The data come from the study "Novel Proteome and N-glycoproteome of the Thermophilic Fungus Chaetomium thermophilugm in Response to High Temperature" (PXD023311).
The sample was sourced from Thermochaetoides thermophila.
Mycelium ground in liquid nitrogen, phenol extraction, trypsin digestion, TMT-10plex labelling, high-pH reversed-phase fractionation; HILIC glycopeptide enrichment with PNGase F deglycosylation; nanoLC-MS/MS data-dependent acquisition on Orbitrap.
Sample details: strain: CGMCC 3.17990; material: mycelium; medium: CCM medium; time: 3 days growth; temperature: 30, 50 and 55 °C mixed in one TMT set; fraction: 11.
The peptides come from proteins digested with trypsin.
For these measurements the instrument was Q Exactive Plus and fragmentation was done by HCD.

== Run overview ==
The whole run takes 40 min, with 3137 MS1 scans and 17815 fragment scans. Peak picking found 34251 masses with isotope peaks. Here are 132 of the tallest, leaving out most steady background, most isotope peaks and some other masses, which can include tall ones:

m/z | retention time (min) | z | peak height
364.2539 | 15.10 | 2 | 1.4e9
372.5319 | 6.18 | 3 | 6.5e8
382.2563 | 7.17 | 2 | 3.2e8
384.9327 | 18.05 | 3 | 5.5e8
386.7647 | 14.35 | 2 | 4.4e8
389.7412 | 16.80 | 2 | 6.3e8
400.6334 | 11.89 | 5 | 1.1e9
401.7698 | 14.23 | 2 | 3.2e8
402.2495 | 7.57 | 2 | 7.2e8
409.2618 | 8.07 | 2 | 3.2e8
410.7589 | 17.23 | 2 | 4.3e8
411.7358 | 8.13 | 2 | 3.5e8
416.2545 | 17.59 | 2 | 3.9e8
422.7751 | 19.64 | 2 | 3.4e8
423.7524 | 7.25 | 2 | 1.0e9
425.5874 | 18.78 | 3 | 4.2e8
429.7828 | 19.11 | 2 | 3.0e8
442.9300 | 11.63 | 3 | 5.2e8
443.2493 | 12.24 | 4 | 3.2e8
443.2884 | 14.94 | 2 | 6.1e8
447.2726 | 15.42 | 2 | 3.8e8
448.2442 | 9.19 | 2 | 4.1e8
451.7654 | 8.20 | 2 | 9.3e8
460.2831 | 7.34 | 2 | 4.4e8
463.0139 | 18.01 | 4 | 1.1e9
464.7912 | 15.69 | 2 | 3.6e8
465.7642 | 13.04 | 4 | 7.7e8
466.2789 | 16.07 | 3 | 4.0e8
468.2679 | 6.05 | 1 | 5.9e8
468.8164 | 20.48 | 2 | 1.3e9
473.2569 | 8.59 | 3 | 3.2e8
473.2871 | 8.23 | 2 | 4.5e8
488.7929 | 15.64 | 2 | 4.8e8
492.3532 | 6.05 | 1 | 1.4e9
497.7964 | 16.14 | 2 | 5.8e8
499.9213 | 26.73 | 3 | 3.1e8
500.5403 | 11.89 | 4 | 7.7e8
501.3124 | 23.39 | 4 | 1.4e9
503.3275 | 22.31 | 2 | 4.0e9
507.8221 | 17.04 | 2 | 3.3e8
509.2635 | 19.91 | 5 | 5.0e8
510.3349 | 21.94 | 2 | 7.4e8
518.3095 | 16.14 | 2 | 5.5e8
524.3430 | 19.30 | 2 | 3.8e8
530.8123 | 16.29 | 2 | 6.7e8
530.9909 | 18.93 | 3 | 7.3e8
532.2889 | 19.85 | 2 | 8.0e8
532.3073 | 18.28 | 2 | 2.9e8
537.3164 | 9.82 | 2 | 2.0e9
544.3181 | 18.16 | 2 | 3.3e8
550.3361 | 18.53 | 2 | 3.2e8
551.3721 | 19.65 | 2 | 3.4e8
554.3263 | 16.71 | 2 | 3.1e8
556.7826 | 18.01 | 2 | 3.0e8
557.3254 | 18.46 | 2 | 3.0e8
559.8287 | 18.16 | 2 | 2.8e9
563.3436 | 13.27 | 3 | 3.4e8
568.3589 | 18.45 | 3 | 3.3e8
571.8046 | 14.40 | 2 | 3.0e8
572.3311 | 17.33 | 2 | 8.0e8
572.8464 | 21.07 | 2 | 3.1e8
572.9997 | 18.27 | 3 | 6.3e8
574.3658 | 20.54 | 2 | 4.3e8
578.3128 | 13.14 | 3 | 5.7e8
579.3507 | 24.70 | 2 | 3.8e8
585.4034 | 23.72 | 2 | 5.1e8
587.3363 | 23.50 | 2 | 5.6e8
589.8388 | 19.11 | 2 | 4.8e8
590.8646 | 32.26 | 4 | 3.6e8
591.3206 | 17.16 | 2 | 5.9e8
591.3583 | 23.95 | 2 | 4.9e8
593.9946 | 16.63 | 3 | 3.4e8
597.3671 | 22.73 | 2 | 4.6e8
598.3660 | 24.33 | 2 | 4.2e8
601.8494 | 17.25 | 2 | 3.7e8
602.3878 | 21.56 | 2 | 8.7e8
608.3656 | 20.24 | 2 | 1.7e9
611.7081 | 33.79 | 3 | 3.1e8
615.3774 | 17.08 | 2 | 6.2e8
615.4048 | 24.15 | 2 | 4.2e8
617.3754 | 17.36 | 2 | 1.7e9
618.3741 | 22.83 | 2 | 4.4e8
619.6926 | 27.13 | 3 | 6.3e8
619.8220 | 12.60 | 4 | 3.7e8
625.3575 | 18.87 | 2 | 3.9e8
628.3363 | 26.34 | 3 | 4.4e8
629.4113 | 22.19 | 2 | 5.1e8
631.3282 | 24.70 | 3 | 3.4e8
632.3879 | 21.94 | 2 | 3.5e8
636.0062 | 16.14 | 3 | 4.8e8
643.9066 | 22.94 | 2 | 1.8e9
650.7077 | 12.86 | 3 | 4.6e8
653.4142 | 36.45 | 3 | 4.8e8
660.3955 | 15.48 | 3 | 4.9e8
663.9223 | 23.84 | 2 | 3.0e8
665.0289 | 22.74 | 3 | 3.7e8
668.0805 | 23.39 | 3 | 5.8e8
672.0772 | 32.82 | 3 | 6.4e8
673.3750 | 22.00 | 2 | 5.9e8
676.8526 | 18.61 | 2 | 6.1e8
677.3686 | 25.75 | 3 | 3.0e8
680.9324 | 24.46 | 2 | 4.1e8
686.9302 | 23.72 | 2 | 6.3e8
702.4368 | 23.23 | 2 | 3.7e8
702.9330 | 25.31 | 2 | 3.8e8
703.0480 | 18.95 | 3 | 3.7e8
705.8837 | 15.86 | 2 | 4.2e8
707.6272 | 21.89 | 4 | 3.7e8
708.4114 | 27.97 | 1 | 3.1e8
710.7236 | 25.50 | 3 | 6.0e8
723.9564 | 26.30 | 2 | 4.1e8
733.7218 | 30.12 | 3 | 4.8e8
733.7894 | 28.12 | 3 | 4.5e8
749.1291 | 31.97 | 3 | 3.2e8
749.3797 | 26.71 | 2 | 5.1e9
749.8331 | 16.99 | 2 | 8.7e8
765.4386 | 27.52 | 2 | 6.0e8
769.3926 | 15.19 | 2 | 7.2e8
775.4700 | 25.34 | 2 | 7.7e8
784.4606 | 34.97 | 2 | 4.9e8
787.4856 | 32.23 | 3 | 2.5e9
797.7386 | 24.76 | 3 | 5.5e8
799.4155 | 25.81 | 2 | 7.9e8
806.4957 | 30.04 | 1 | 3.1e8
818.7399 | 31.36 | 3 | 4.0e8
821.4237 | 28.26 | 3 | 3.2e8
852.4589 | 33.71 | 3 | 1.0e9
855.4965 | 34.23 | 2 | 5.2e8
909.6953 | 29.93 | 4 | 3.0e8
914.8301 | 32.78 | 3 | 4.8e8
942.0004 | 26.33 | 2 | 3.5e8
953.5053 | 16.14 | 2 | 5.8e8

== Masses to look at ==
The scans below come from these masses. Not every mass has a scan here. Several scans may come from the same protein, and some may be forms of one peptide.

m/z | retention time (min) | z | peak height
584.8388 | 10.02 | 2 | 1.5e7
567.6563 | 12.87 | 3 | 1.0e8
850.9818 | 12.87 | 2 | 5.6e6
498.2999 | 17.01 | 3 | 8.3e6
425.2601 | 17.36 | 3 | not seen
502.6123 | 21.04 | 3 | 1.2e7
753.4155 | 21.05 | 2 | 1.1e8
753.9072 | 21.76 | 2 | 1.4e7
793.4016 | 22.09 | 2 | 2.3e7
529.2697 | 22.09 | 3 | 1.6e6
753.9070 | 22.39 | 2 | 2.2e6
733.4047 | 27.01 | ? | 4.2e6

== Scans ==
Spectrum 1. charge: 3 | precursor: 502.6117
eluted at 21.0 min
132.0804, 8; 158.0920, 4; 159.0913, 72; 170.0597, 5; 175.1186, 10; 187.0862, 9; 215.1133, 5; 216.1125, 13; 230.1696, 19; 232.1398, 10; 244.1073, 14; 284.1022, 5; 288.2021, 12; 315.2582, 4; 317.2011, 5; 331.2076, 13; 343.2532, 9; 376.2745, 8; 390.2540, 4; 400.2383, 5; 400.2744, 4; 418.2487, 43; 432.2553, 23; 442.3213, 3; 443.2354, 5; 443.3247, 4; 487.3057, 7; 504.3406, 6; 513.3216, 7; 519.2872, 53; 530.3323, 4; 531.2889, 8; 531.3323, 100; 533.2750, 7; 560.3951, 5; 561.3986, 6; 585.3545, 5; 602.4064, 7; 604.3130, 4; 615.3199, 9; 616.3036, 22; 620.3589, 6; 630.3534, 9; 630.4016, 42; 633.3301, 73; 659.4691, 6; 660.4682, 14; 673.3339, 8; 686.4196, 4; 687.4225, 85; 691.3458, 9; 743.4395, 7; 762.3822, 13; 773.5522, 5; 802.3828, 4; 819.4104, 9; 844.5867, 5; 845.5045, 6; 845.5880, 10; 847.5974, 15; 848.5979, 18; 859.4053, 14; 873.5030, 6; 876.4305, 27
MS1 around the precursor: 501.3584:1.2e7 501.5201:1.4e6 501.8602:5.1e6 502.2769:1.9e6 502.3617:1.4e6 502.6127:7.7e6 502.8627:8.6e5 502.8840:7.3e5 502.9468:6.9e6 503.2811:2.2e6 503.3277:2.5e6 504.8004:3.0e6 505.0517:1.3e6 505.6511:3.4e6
Explained peaks: 175.1186: y1 +R; 232.1398: y2 +G; 331.2076: y3 +V; 432.2553: y4 +T; 519.2872: y5 +S; 633.3301: y6 +N; 819.4104: y7 +W; 876.4305: y8 +G; 317.2011: b1 +[TMT6plex]-S; 418.2487: b2 +T; 531.3323: b3 +I; 630.4016: b4 +V; 687.4225: b5 +G; 873.5030: b6 +W; 158.0920: y1-NH3; 215.1133: y2-NH3; 615.3199: y6-H2O; 616.3036: y6-NH3; 802.3828: y7-NH3; 859.4053: y8-NH3; 400.2383: b2-H2O; 513.3216: b3-H2O; 390.2540: a2; 602.4064: a4; 845.5045: a6; 216.1125: int GW-CO; 244.1073: int GW; 159.0913: imm(W); 230.1696: tag ion
Proposed peptide: [TMT6plex]-STIVGWNSTVGR - 99%
Source protein: Mannose-1-phosphate guanyltransferase (CTHT_0042260, G0SAH0, Chaetomium thermophilum)

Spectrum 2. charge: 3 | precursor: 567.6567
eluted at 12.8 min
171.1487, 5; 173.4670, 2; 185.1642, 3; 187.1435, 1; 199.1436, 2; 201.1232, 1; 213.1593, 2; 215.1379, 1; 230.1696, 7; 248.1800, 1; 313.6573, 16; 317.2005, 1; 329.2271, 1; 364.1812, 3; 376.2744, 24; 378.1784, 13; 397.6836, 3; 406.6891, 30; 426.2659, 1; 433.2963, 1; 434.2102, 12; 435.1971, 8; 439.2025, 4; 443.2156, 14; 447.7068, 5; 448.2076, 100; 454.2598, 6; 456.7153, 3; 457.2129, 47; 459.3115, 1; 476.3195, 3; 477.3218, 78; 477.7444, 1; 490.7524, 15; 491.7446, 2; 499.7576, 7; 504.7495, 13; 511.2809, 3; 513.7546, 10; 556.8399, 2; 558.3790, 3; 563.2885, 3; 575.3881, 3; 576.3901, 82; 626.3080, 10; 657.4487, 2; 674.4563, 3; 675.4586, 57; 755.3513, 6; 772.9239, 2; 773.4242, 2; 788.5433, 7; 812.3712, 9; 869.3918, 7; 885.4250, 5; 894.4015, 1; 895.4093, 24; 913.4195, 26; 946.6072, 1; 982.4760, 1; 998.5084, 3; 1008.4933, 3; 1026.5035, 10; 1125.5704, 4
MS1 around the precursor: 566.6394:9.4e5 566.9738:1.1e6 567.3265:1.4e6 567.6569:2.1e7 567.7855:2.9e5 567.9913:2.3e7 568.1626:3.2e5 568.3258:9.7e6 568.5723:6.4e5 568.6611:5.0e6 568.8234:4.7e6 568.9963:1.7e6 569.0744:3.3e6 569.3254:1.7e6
Explained peaks: 376.2744: y1 +K[TMT6plex]; 477.3218: y2 +T; 576.3901: y3 +V; 675.4586: y4 +V; 788.5433: y5 +I; 946.6072: y7 +GT; 317.2005: b1 +[TMT6plex]-S; 454.2598: b2 +H; 511.2809: b3 +G; 626.3080: b4 +D; 313.6573: b4²⁺; 755.3513: b5 +E; 378.1784: b5²⁺; 812.3712: b6 +G; 406.6891: b6²⁺; 913.4195: b7 +T; 457.2129: b7²⁺; 1026.5035: b8 +I; 513.7546: b8²⁺; 1125.5704: b9 +V; 563.2885: b9²⁺; 459.3115: y2-H2O; 558.3790: y3-H2O; 657.4487: y4-H2O; 329.2271: y4-H2O²⁺; 397.6836: b6-H2O²⁺; 895.4093: b7-H2O; 448.2076: b7-H2O²⁺; 1008.4933: b8-H2O; 504.7495: b8-H2O²⁺; 426.2659: a2; 885.4250: a7; 998.5084: a8; 171.1487: int VV-CO; 185.1642: int IV-CO; 187.1435: int TI-CO; 199.1436: int VV; 201.1232: int VT; 213.1593: int IV; 215.1379: int TI; 230.1696: tag ion
Proposed peptide: [TMT6plex]-SHGDEGTIVVTK[TMT6plex] - 99%
Source protein: Mannose-1-phosphate guanyltransferase (CTHT_0042260, G0SAH0, Chaetomium thermophilum)

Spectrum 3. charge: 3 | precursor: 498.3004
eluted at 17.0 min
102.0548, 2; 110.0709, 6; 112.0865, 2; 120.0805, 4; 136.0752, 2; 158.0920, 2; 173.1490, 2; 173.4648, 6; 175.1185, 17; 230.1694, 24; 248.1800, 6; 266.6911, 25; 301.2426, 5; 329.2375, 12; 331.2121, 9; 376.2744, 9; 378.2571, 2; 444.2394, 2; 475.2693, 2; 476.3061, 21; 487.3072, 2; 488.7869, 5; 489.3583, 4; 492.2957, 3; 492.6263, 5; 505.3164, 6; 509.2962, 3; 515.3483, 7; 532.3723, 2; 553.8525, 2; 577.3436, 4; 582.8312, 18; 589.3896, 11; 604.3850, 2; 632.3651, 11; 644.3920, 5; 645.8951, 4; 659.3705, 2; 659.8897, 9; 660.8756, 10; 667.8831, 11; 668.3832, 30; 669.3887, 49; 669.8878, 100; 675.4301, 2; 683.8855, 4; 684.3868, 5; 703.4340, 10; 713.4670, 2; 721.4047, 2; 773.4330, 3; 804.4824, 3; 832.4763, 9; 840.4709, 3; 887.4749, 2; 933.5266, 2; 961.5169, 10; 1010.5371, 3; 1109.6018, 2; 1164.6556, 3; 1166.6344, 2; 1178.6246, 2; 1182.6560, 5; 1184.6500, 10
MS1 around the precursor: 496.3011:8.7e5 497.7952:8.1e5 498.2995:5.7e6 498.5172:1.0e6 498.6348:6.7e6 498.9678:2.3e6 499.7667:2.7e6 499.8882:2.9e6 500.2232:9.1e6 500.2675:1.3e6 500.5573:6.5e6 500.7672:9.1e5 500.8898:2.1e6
Explained peaks: 175.1185: y1 +R; 532.3723: y2 +K[TMT6plex]; 266.6911: y2²⁺; 331.2121: y3²⁺ +E; 509.2962: y6²⁺ +LNE; 1164.6556: y7 +F; 582.8312: y7²⁺; 329.2375: b1 +[TMT6plex]-V; 476.3061: b2 +F; 589.3896: b3 +L; 703.4340: b4 +N; 832.4763: b5 +E; 961.5169: b6 +E; 659.8897: b7²⁺ +K[TMT6plex]; 158.0920: y1-NH3; 515.3483: y2-NH3; 644.3920: y3-NH3; 773.4330: y4-NH3; 887.4749: y5-NH3; 444.2394: y5-NH3²⁺; 301.2426: a1; 804.4824: a5; 933.5266: a6; 492.2957: precursor-H2O³⁺; 492.6263: precursor-NH3³⁺; 102.0548: imm(E); 112.0865: imm(R-NH3); 120.0805: imm(F); 230.1694: tag ion
Proposed peptide: [TMT6plex]-VFLNEEK[TMT6plex]R - 99%
Source protein: Uncharacterized protein (CTHT_0068620, G0SH42, Chaetomium thermophilum)

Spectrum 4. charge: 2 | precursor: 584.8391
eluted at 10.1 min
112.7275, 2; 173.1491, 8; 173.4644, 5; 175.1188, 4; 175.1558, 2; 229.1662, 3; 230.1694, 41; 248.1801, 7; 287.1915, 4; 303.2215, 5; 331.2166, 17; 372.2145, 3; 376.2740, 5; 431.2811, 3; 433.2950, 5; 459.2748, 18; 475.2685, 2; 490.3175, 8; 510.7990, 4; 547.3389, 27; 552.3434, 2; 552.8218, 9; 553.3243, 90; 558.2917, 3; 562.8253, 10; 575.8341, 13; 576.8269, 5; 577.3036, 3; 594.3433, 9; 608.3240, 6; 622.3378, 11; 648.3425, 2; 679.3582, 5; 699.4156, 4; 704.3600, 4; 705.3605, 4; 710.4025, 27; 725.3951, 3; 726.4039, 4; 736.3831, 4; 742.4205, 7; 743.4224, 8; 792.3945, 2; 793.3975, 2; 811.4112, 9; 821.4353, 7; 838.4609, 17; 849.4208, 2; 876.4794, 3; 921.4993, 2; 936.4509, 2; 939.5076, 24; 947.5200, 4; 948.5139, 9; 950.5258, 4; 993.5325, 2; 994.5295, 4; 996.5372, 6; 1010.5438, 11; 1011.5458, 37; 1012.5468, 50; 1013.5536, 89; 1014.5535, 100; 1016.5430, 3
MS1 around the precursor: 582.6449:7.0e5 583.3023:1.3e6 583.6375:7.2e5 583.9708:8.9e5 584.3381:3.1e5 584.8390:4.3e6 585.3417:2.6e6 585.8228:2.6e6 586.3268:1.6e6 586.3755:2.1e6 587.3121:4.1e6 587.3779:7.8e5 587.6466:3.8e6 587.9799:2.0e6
Explained peaks: 376.2740: y1 +K[TMT6plex]; 433.2950: y2 +G; 490.3175: y3 +G; 547.3389: y4 +G; 710.4025: y5 +Y; 838.4609: y6 +Q; 331.2166: b1 +[TMT6plex]-T; 459.2748: b2 +Q; 622.3378: b3 +Y; 679.3582: b4 +G; 736.3831: b5 +G; 793.3975: b6 +G; 821.4353: y6-NH3; 303.2215: a1; 431.2811: a2; 594.3433: a3; 575.8341: precursor-H2O²⁺; 230.1694: tag ion
Proposed peptide: [TMT6plex]-TQYGGGK[TMT6plex] - 99%
Source protein: Small ribosomal subunit protein eS24 (CTHT_0041970.2, P0CU28, Chaetomium thermophilum)

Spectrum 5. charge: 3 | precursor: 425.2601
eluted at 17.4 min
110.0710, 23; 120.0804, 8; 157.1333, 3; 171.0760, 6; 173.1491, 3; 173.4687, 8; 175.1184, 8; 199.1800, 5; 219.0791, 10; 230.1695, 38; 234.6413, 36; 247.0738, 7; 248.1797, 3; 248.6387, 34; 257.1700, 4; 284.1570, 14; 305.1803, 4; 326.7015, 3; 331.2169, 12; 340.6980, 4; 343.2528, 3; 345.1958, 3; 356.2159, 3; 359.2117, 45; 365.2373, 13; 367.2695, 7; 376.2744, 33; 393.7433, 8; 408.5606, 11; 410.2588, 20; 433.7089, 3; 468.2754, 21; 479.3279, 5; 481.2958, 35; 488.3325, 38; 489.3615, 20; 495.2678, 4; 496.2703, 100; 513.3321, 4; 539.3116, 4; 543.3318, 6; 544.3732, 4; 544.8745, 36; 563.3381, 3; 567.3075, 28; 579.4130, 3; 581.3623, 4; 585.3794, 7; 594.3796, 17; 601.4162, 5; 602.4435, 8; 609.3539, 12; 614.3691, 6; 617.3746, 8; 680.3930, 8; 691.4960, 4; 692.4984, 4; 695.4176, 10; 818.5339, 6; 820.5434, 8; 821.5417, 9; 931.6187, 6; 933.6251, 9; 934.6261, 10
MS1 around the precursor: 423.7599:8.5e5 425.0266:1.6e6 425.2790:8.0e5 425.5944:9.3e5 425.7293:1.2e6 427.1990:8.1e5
Explained peaks: 376.2744: y1 +K[TMT6plex]; 513.3321: y2 +H; 257.1700: y2²⁺; 359.2117: b1 +[TMT6plex]-E; 543.3318: b3 +LA; 614.3691: b4 +A; 331.2169: a1; 110.0710: imm(H); 120.0804: imm(F); 230.1695: tag ion
Proposed peptide: [TMT6plex]-ELAAFHK[TMT6plex] - 95%
Source protein: Mannose-1-phosphate guanyltransferase (CTHT_0042260, G0SAH0, Chaetomium thermophilum)

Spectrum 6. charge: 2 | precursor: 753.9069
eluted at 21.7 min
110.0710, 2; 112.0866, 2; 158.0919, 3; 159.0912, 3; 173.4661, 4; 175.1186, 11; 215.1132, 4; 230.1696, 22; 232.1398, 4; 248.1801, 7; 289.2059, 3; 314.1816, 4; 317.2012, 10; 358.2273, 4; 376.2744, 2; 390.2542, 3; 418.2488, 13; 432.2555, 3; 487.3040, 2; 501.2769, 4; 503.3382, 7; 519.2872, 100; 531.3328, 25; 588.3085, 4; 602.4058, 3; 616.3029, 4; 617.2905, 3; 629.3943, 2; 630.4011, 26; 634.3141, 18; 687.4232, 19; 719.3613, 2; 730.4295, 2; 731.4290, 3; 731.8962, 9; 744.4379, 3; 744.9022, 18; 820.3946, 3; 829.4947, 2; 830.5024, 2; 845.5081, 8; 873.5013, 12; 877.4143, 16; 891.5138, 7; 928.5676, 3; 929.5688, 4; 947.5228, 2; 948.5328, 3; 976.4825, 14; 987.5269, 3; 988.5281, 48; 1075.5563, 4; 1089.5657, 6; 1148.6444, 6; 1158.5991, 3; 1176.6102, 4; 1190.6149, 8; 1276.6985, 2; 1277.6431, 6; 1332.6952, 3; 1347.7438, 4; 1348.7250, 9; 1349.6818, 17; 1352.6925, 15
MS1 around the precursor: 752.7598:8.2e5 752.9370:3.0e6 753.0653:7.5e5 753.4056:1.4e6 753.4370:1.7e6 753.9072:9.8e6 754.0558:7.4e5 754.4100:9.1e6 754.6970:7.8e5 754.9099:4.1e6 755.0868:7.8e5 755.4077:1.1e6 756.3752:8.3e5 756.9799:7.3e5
Against scan 1, this peptide measures about 0.99 Da heavier. Shared peaks include scan 1's b3, b4, b5, b6, y1, y2, y4 and y5. Shifted by that mass: that scan's y6 to 634.3141, y7 to 820.3946, y8 to 877.4143.
Explained peaks: 175.1186: y1 +R; 232.1398: y2 +G; 432.2555: y4 +TV; 519.2872: y5 +S; 634.3141: y6 +N[Deamidated]; 820.3946: y7 +W; 877.4143: y8 +G; 976.4825: y9 +V; 1089.5657: y10 +I; 1190.6149: y11 +T; 317.2012: b1 +[TMT6plex]-S; 418.2488: b2 +T; 531.3328: b3 +I; 630.4011: b4 +V; 687.4232: b5 +G; 873.5013: b6 +W; 988.5281: b7 +N[Deamidated]; 1075.5563: b8 +S; 1176.6102: b9 +T; 1332.6952: b11 +VG; 158.0919: y1-NH3; 215.1132: y2-NH3; 314.1816: y3-NH3; 501.2769: y5-H2O; 616.3029: y6-H2O; 617.2905: y6-NH3; 1158.5991: b9-H2O; 289.2059: a1; 390.2542: a2; 503.3382: a3; 602.4058: a4; 845.5081: a6; 744.9022: precursor-H2O²⁺; 112.0866: imm(R-NH3); 159.0912: imm(W); 230.1696: tag ion
Proposed peptide: [TMT6plex]-STIVGWN[Deamidated]STVGR - 99%
Source protein: Mannose-1-phosphate guanyltransferase (CTHT_0042260, G0SAH0, Chaetomium thermophilum)

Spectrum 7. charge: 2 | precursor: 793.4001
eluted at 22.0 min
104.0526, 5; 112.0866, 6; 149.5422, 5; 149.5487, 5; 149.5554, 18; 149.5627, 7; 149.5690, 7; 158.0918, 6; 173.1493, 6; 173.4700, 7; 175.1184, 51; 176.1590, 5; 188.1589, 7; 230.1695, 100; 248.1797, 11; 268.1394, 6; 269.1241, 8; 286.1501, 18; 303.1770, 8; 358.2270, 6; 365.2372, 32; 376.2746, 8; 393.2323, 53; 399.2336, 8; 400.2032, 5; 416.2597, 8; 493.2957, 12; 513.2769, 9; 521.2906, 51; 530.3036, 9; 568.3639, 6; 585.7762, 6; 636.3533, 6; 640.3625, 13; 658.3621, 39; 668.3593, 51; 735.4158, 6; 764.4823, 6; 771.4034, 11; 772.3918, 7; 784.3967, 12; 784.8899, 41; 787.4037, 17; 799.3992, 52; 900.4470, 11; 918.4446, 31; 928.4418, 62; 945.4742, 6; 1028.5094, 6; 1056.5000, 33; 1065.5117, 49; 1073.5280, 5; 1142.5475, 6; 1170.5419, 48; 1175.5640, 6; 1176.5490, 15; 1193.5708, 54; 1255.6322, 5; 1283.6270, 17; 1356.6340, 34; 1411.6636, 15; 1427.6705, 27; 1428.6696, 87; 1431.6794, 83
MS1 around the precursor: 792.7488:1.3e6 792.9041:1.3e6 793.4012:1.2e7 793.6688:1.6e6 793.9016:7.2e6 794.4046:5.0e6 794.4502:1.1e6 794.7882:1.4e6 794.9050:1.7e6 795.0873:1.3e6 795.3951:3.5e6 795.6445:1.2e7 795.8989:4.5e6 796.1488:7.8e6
Explained peaks: 175.1184: y1 +R; 303.1770: y2 +Q; 416.2597: y3 +L; 530.3036: y4 +N; 658.3621: y5 +Q; 787.4037: y6 +E; 918.4446: y7 +M; 1065.5117: y8 +F; 1193.5708: y9 +Q; 393.2323: b1 +[TMT6plex]-Y; 521.2906: b2 +Q; 668.3593: b3 +F; 799.3992: b4 +M; 928.4418: b5 +E; 1056.5000: b6 +Q; 1170.5419: b7 +N; 1283.6270: b8 +L; 158.0918: y1-NH3; 286.1501: y2-NH3; 399.2336: y3-NH3; 513.2769: y4-NH3; 1175.5640: y9-H2O; 1176.5490: y9-NH3; 365.2372: a1; 493.2957: a2; 640.3625: a3; 771.4034: a4; 900.4470: a5; 1028.5094: a6; 1142.5475: a7; 1255.6322: a8; 784.3967: precursor-H2O²⁺; 784.8899: precursor-NH3²⁺; 104.0526: imm(M); 112.0866: imm(R-NH3); 230.1695: tag ion
Proposed peptide: [TMT6plex]-YQFMEQNLQR - 99%
Source protein: Prefoldin subunit 3 (CTHT_0016360, G0S287, Chaetomium thermophilum)

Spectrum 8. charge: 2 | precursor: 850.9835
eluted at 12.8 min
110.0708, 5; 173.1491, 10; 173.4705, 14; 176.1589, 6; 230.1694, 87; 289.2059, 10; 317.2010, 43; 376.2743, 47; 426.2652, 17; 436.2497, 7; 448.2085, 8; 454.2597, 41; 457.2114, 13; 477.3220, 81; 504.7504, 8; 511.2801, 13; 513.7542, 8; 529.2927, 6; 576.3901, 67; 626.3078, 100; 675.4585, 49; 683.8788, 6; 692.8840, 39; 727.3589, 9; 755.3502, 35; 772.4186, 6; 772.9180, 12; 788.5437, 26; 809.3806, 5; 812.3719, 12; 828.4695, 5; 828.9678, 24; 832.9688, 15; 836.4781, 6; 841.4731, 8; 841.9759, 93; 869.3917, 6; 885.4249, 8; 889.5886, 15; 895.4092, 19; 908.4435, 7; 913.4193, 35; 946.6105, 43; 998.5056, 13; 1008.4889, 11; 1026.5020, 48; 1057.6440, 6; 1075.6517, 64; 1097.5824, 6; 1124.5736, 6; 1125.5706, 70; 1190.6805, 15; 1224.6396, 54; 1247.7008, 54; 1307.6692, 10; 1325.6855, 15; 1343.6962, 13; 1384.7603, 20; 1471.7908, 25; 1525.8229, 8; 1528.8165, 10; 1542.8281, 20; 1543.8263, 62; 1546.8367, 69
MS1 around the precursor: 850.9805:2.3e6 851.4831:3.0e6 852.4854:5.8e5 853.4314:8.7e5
The same neutral mass as scan 2, in a different charge state and at about the same time. The peaks in common include that scan's b8²⁺, b9, y1, y2, y3, y4, y5 and y7.
Explained peaks: 376.2743: y1 +K[TMT6plex]; 477.3220: y2 +T; 576.3901: y3 +V; 675.4585: y4 +V; 788.5437: y5 +I; 889.5886: y6 +T; 946.6105: y7 +G; 1075.6517: y8 +E; 1190.6805: y9 +D; 1247.7008: y10 +G; 1384.7603: y11 +H; 692.8840: y11²⁺; 317.2010: b1 +[TMT6plex]-S; 454.2597: b2 +H; 511.2801: b3 +G; 626.3078: b4 +D; 755.3502: b5 +E; 812.3719: b6 +G; 913.4193: b7 +T; 457.2114: b7²⁺; 1026.5020: b8 +I; 513.7542: b8²⁺; 1125.5706: b9 +V; 1224.6396: b10 +V; 1325.6855: b11 +T; 1057.6440: y8-H2O; 683.8788: y11-H2O²⁺; 436.2497: b2-H2O; 895.4092: b7-H2O; 448.2085: b7-H2O²⁺; 1008.4889: b8-H2O; 504.7504: b8-H2O²⁺; 1307.6692: b11-H2O; 289.2059: a1; 426.2652: a2; 727.3589: a5; 885.4249: a7; 998.5056: a8; 1097.5824: a9; 841.9759: precursor-H2O²⁺; 110.0708: imm(H); 230.1694: tag ion
Proposed peptide: [TMT6plex]-SHGDEGTIVVTK[TMT6plex] - 99%
Source protein: Mannose-1-phosphate guanyltransferase (CTHT_0042260, G0SAH0, Chaetomium thermophilum)

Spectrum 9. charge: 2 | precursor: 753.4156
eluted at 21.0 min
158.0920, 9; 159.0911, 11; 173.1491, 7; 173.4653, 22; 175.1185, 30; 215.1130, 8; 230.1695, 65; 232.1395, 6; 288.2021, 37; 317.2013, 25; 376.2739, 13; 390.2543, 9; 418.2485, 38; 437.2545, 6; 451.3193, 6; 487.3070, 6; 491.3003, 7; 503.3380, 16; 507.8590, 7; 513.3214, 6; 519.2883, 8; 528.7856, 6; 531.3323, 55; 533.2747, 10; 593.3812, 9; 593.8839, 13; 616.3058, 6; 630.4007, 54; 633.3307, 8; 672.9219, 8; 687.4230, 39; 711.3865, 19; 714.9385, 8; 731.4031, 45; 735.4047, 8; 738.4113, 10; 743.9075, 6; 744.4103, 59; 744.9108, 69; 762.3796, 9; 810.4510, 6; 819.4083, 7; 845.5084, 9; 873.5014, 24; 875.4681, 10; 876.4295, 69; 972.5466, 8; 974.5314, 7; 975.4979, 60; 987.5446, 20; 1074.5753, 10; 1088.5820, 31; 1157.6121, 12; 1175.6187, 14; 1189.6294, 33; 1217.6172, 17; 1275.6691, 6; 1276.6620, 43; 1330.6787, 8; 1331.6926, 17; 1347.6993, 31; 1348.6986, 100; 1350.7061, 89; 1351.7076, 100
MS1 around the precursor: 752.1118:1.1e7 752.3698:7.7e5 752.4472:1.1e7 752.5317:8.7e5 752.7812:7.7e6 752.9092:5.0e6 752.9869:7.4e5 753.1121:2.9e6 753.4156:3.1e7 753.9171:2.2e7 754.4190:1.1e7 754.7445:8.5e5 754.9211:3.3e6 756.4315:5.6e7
Same neutral mass as scan 1, at another charge and at about the same time. Recurring here: that scan's b5, b6, y1, y2, y5, y6, y7 and y8.
Explained peaks: 175.1185: y1 +R; 232.1395: y2 +G; 519.2883: y5 +STV; 633.3307: y6 +N; 819.4083: y7 +W; 876.4295: y8 +G; 975.4979: y9 +V; 1088.5820: y10 +I; 1189.6294: y11 +T; 317.2013: b1 +[TMT6plex]-S; 418.2485: b2 +T; 531.3323: b3 +I; 630.4007: b4 +V; 687.4230: b5 +G; 873.5014: b6 +W; 987.5446: b7 +N; 1074.5753: b8 +S; 1175.6187: b9 +T; 158.0920: y1-NH3; 215.1130: y2-NH3; 616.3058: y6-NH3; 513.3214: b3-H2O; 1157.6121: b9-H2O; 390.2543: a2; 503.3380: a3; 845.5084: a6; 744.4103: precursor-H2O²⁺; 159.0911: imm(W); 230.1695: tag ion; 744.9108: precursor-H2O²⁺ 13C
Proposed peptide: [TMT6plex]-STIVGWNSTVGR - 99%
Source protein: Mannose-1-phosphate guanyltransferase (CTHT_0042260, G0SAH0, Chaetomium thermophilum)

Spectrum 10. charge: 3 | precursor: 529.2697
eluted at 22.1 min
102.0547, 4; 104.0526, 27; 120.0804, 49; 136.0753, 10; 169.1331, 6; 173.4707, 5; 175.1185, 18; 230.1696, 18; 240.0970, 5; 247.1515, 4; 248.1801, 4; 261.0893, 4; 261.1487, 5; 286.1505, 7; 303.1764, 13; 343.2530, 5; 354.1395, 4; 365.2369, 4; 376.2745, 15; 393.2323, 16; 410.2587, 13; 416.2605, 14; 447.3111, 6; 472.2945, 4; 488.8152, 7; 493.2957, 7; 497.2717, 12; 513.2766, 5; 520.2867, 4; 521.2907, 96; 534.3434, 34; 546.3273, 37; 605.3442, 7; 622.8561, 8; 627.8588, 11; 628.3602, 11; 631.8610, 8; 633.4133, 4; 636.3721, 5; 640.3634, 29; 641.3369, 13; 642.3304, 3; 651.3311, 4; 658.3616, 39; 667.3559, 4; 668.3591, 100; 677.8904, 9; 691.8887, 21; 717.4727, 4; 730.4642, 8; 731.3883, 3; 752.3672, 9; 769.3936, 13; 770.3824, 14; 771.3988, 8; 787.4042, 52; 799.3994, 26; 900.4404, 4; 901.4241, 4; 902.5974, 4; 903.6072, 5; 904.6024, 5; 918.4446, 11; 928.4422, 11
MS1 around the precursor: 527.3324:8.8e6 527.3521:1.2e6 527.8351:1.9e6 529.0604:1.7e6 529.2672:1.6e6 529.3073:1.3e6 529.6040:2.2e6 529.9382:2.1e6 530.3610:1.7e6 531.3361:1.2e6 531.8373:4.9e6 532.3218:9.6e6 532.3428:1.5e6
The same neutral mass as scan 7, at another charge and at about the same time. Recurring here: scan 7's b4, b5, y1, y2, y3, y5, y6 and y7.
Explained peaks: 175.1185: y1 +R; 303.1764: y2 +Q; 416.2605: y3 +L; 658.3616: y5 +QN; 787.4042: y6 +E; 918.4446: y7 +M; 393.2323: b1 +[TMT6plex]-Y; 521.2907: b2 +Q; 668.3591: b3 +F; 799.3994: b4 +M; 928.4422: b5 +E; 286.1505: y2-NH3; 513.2766: y4-NH3; 641.3369: y5-NH3; 769.3936: y6-H2O; 770.3824: y6-NH3; 900.4404: y7-H2O; 901.4241: y7-NH3; 651.3311: b3-NH3; 365.2369: a1; 493.2957: a2; 640.3634: a3; 771.3988: a4; 261.0893: int ME; 102.0547: imm(E); 104.0526: imm(M); 120.0804: imm(F); 136.0753: imm(Y); 230.1696: tag ion
Proposed peptide: [TMT6plex]-YQFMEQNLQR - 99%
Source protein: Prefoldin subunit 3 (CTHT_0016360, G0S287, Chaetomium thermophilum)

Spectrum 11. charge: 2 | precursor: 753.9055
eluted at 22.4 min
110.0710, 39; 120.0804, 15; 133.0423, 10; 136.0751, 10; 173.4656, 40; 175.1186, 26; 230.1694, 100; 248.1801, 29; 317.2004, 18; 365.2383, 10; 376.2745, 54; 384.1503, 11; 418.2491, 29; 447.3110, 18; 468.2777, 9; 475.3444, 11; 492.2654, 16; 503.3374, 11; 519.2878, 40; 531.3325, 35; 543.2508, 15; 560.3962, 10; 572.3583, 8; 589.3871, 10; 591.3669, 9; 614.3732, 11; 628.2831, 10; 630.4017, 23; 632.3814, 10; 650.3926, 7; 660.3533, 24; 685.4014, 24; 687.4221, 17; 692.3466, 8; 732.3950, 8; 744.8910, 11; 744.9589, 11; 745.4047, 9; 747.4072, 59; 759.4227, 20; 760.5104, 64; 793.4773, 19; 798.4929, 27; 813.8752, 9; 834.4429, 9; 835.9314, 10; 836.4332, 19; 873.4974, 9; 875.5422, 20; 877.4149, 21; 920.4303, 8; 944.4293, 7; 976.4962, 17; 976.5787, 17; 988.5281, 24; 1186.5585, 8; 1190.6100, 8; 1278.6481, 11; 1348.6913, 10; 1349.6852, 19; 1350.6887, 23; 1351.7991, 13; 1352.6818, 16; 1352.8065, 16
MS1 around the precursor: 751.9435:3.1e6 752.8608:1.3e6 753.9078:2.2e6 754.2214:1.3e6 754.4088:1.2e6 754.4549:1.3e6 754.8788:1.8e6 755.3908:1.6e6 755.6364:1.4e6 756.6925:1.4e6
Same precursor as scan 6. Shared peaks include scan 6's b4, b5, b6, b7, y1, y5, y8 and y11.
Explained peaks: 175.1186: y1 +R; 519.2878: y5; 877.4149: y8 +GWN[Deamidated]; 1190.6100: y11 +TIV; 317.2004: b1 +[TMT6plex]-S; 418.2491: b2 +T; 531.3325: b3 +I; 630.4017: b4 +V; 687.4221: b5 +G; 873.4974: b6 +W; 988.5281: b7 +N[Deamidated]; 503.3374: a3; 230.1694: tag ion
Proposed peptide: [TMT6plex]-STIVGWN[Deamidated]STVGR - 99%
Source protein: Mannose-1-phosphate guanyltransferase (CTHT_0042260, G0SAH0, Chaetomium thermophilum)

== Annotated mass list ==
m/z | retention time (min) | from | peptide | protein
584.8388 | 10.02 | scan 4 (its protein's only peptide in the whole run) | [TMT6plex]-TQYGGGK[TMT6plex] | CTHT_0041970.2 (rests on one peptide)
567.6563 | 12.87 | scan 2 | [TMT6plex]-SHGDEGTIVVTK[TMT6plex] | Mannose-1-phosphate guanyltransferase (G0SAH0)
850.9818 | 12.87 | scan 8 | [TMT6plex]-SHGDEGTIVVTK[TMT6plex] | Mannose-1-phosphate guanyltransferase (G0SAH0)
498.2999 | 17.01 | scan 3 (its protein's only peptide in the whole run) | [TMT6plex]-VFLNEEK[TMT6plex]R | Uncharacterized protein (G0SH42) (rests on one peptide)
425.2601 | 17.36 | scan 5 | [TMT6plex]-ELAAFHK[TMT6plex] | Mannose-1-phosphate guanyltransferase (G0SAH0)
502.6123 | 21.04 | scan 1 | [TMT6plex]-STIVGWNSTVGR | Mannose-1-phosphate guanyltransferase (G0SAH0)
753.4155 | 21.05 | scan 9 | [TMT6plex]-STIVGWNSTVGR | Mannose-1-phosphate guanyltransferase (G0SAH0)
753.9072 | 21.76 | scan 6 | [TMT6plex]-STIVGWN[Deamidated]STVGR | Mannose-1-phosphate guanyltransferase (G0SAH0)
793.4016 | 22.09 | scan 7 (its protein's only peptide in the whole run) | [TMT6plex]-YQFMEQNLQR | Prefoldin subunit 3 (G0S287) (rests on one peptide)
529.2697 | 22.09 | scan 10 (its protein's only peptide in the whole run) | [TMT6plex]-YQFMEQNLQR | Prefoldin subunit 3 (G0S287) (rests on one peptide)
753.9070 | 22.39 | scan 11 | [TMT6plex]-STIVGWN[Deamidated]STVGR | Mannose-1-phosphate guanyltransferase (G0SAH0)
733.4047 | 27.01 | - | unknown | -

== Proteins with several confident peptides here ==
- Scans 1, 2, 5, 6, 8, 9 and 11: 3 peptides of Mannose-1-phosphate guanyltransferase (CTHT_0042260, G0SAH0, Chaetomium thermophilum). These scans cover residues 119-137 and 309-320 of its 364 residues.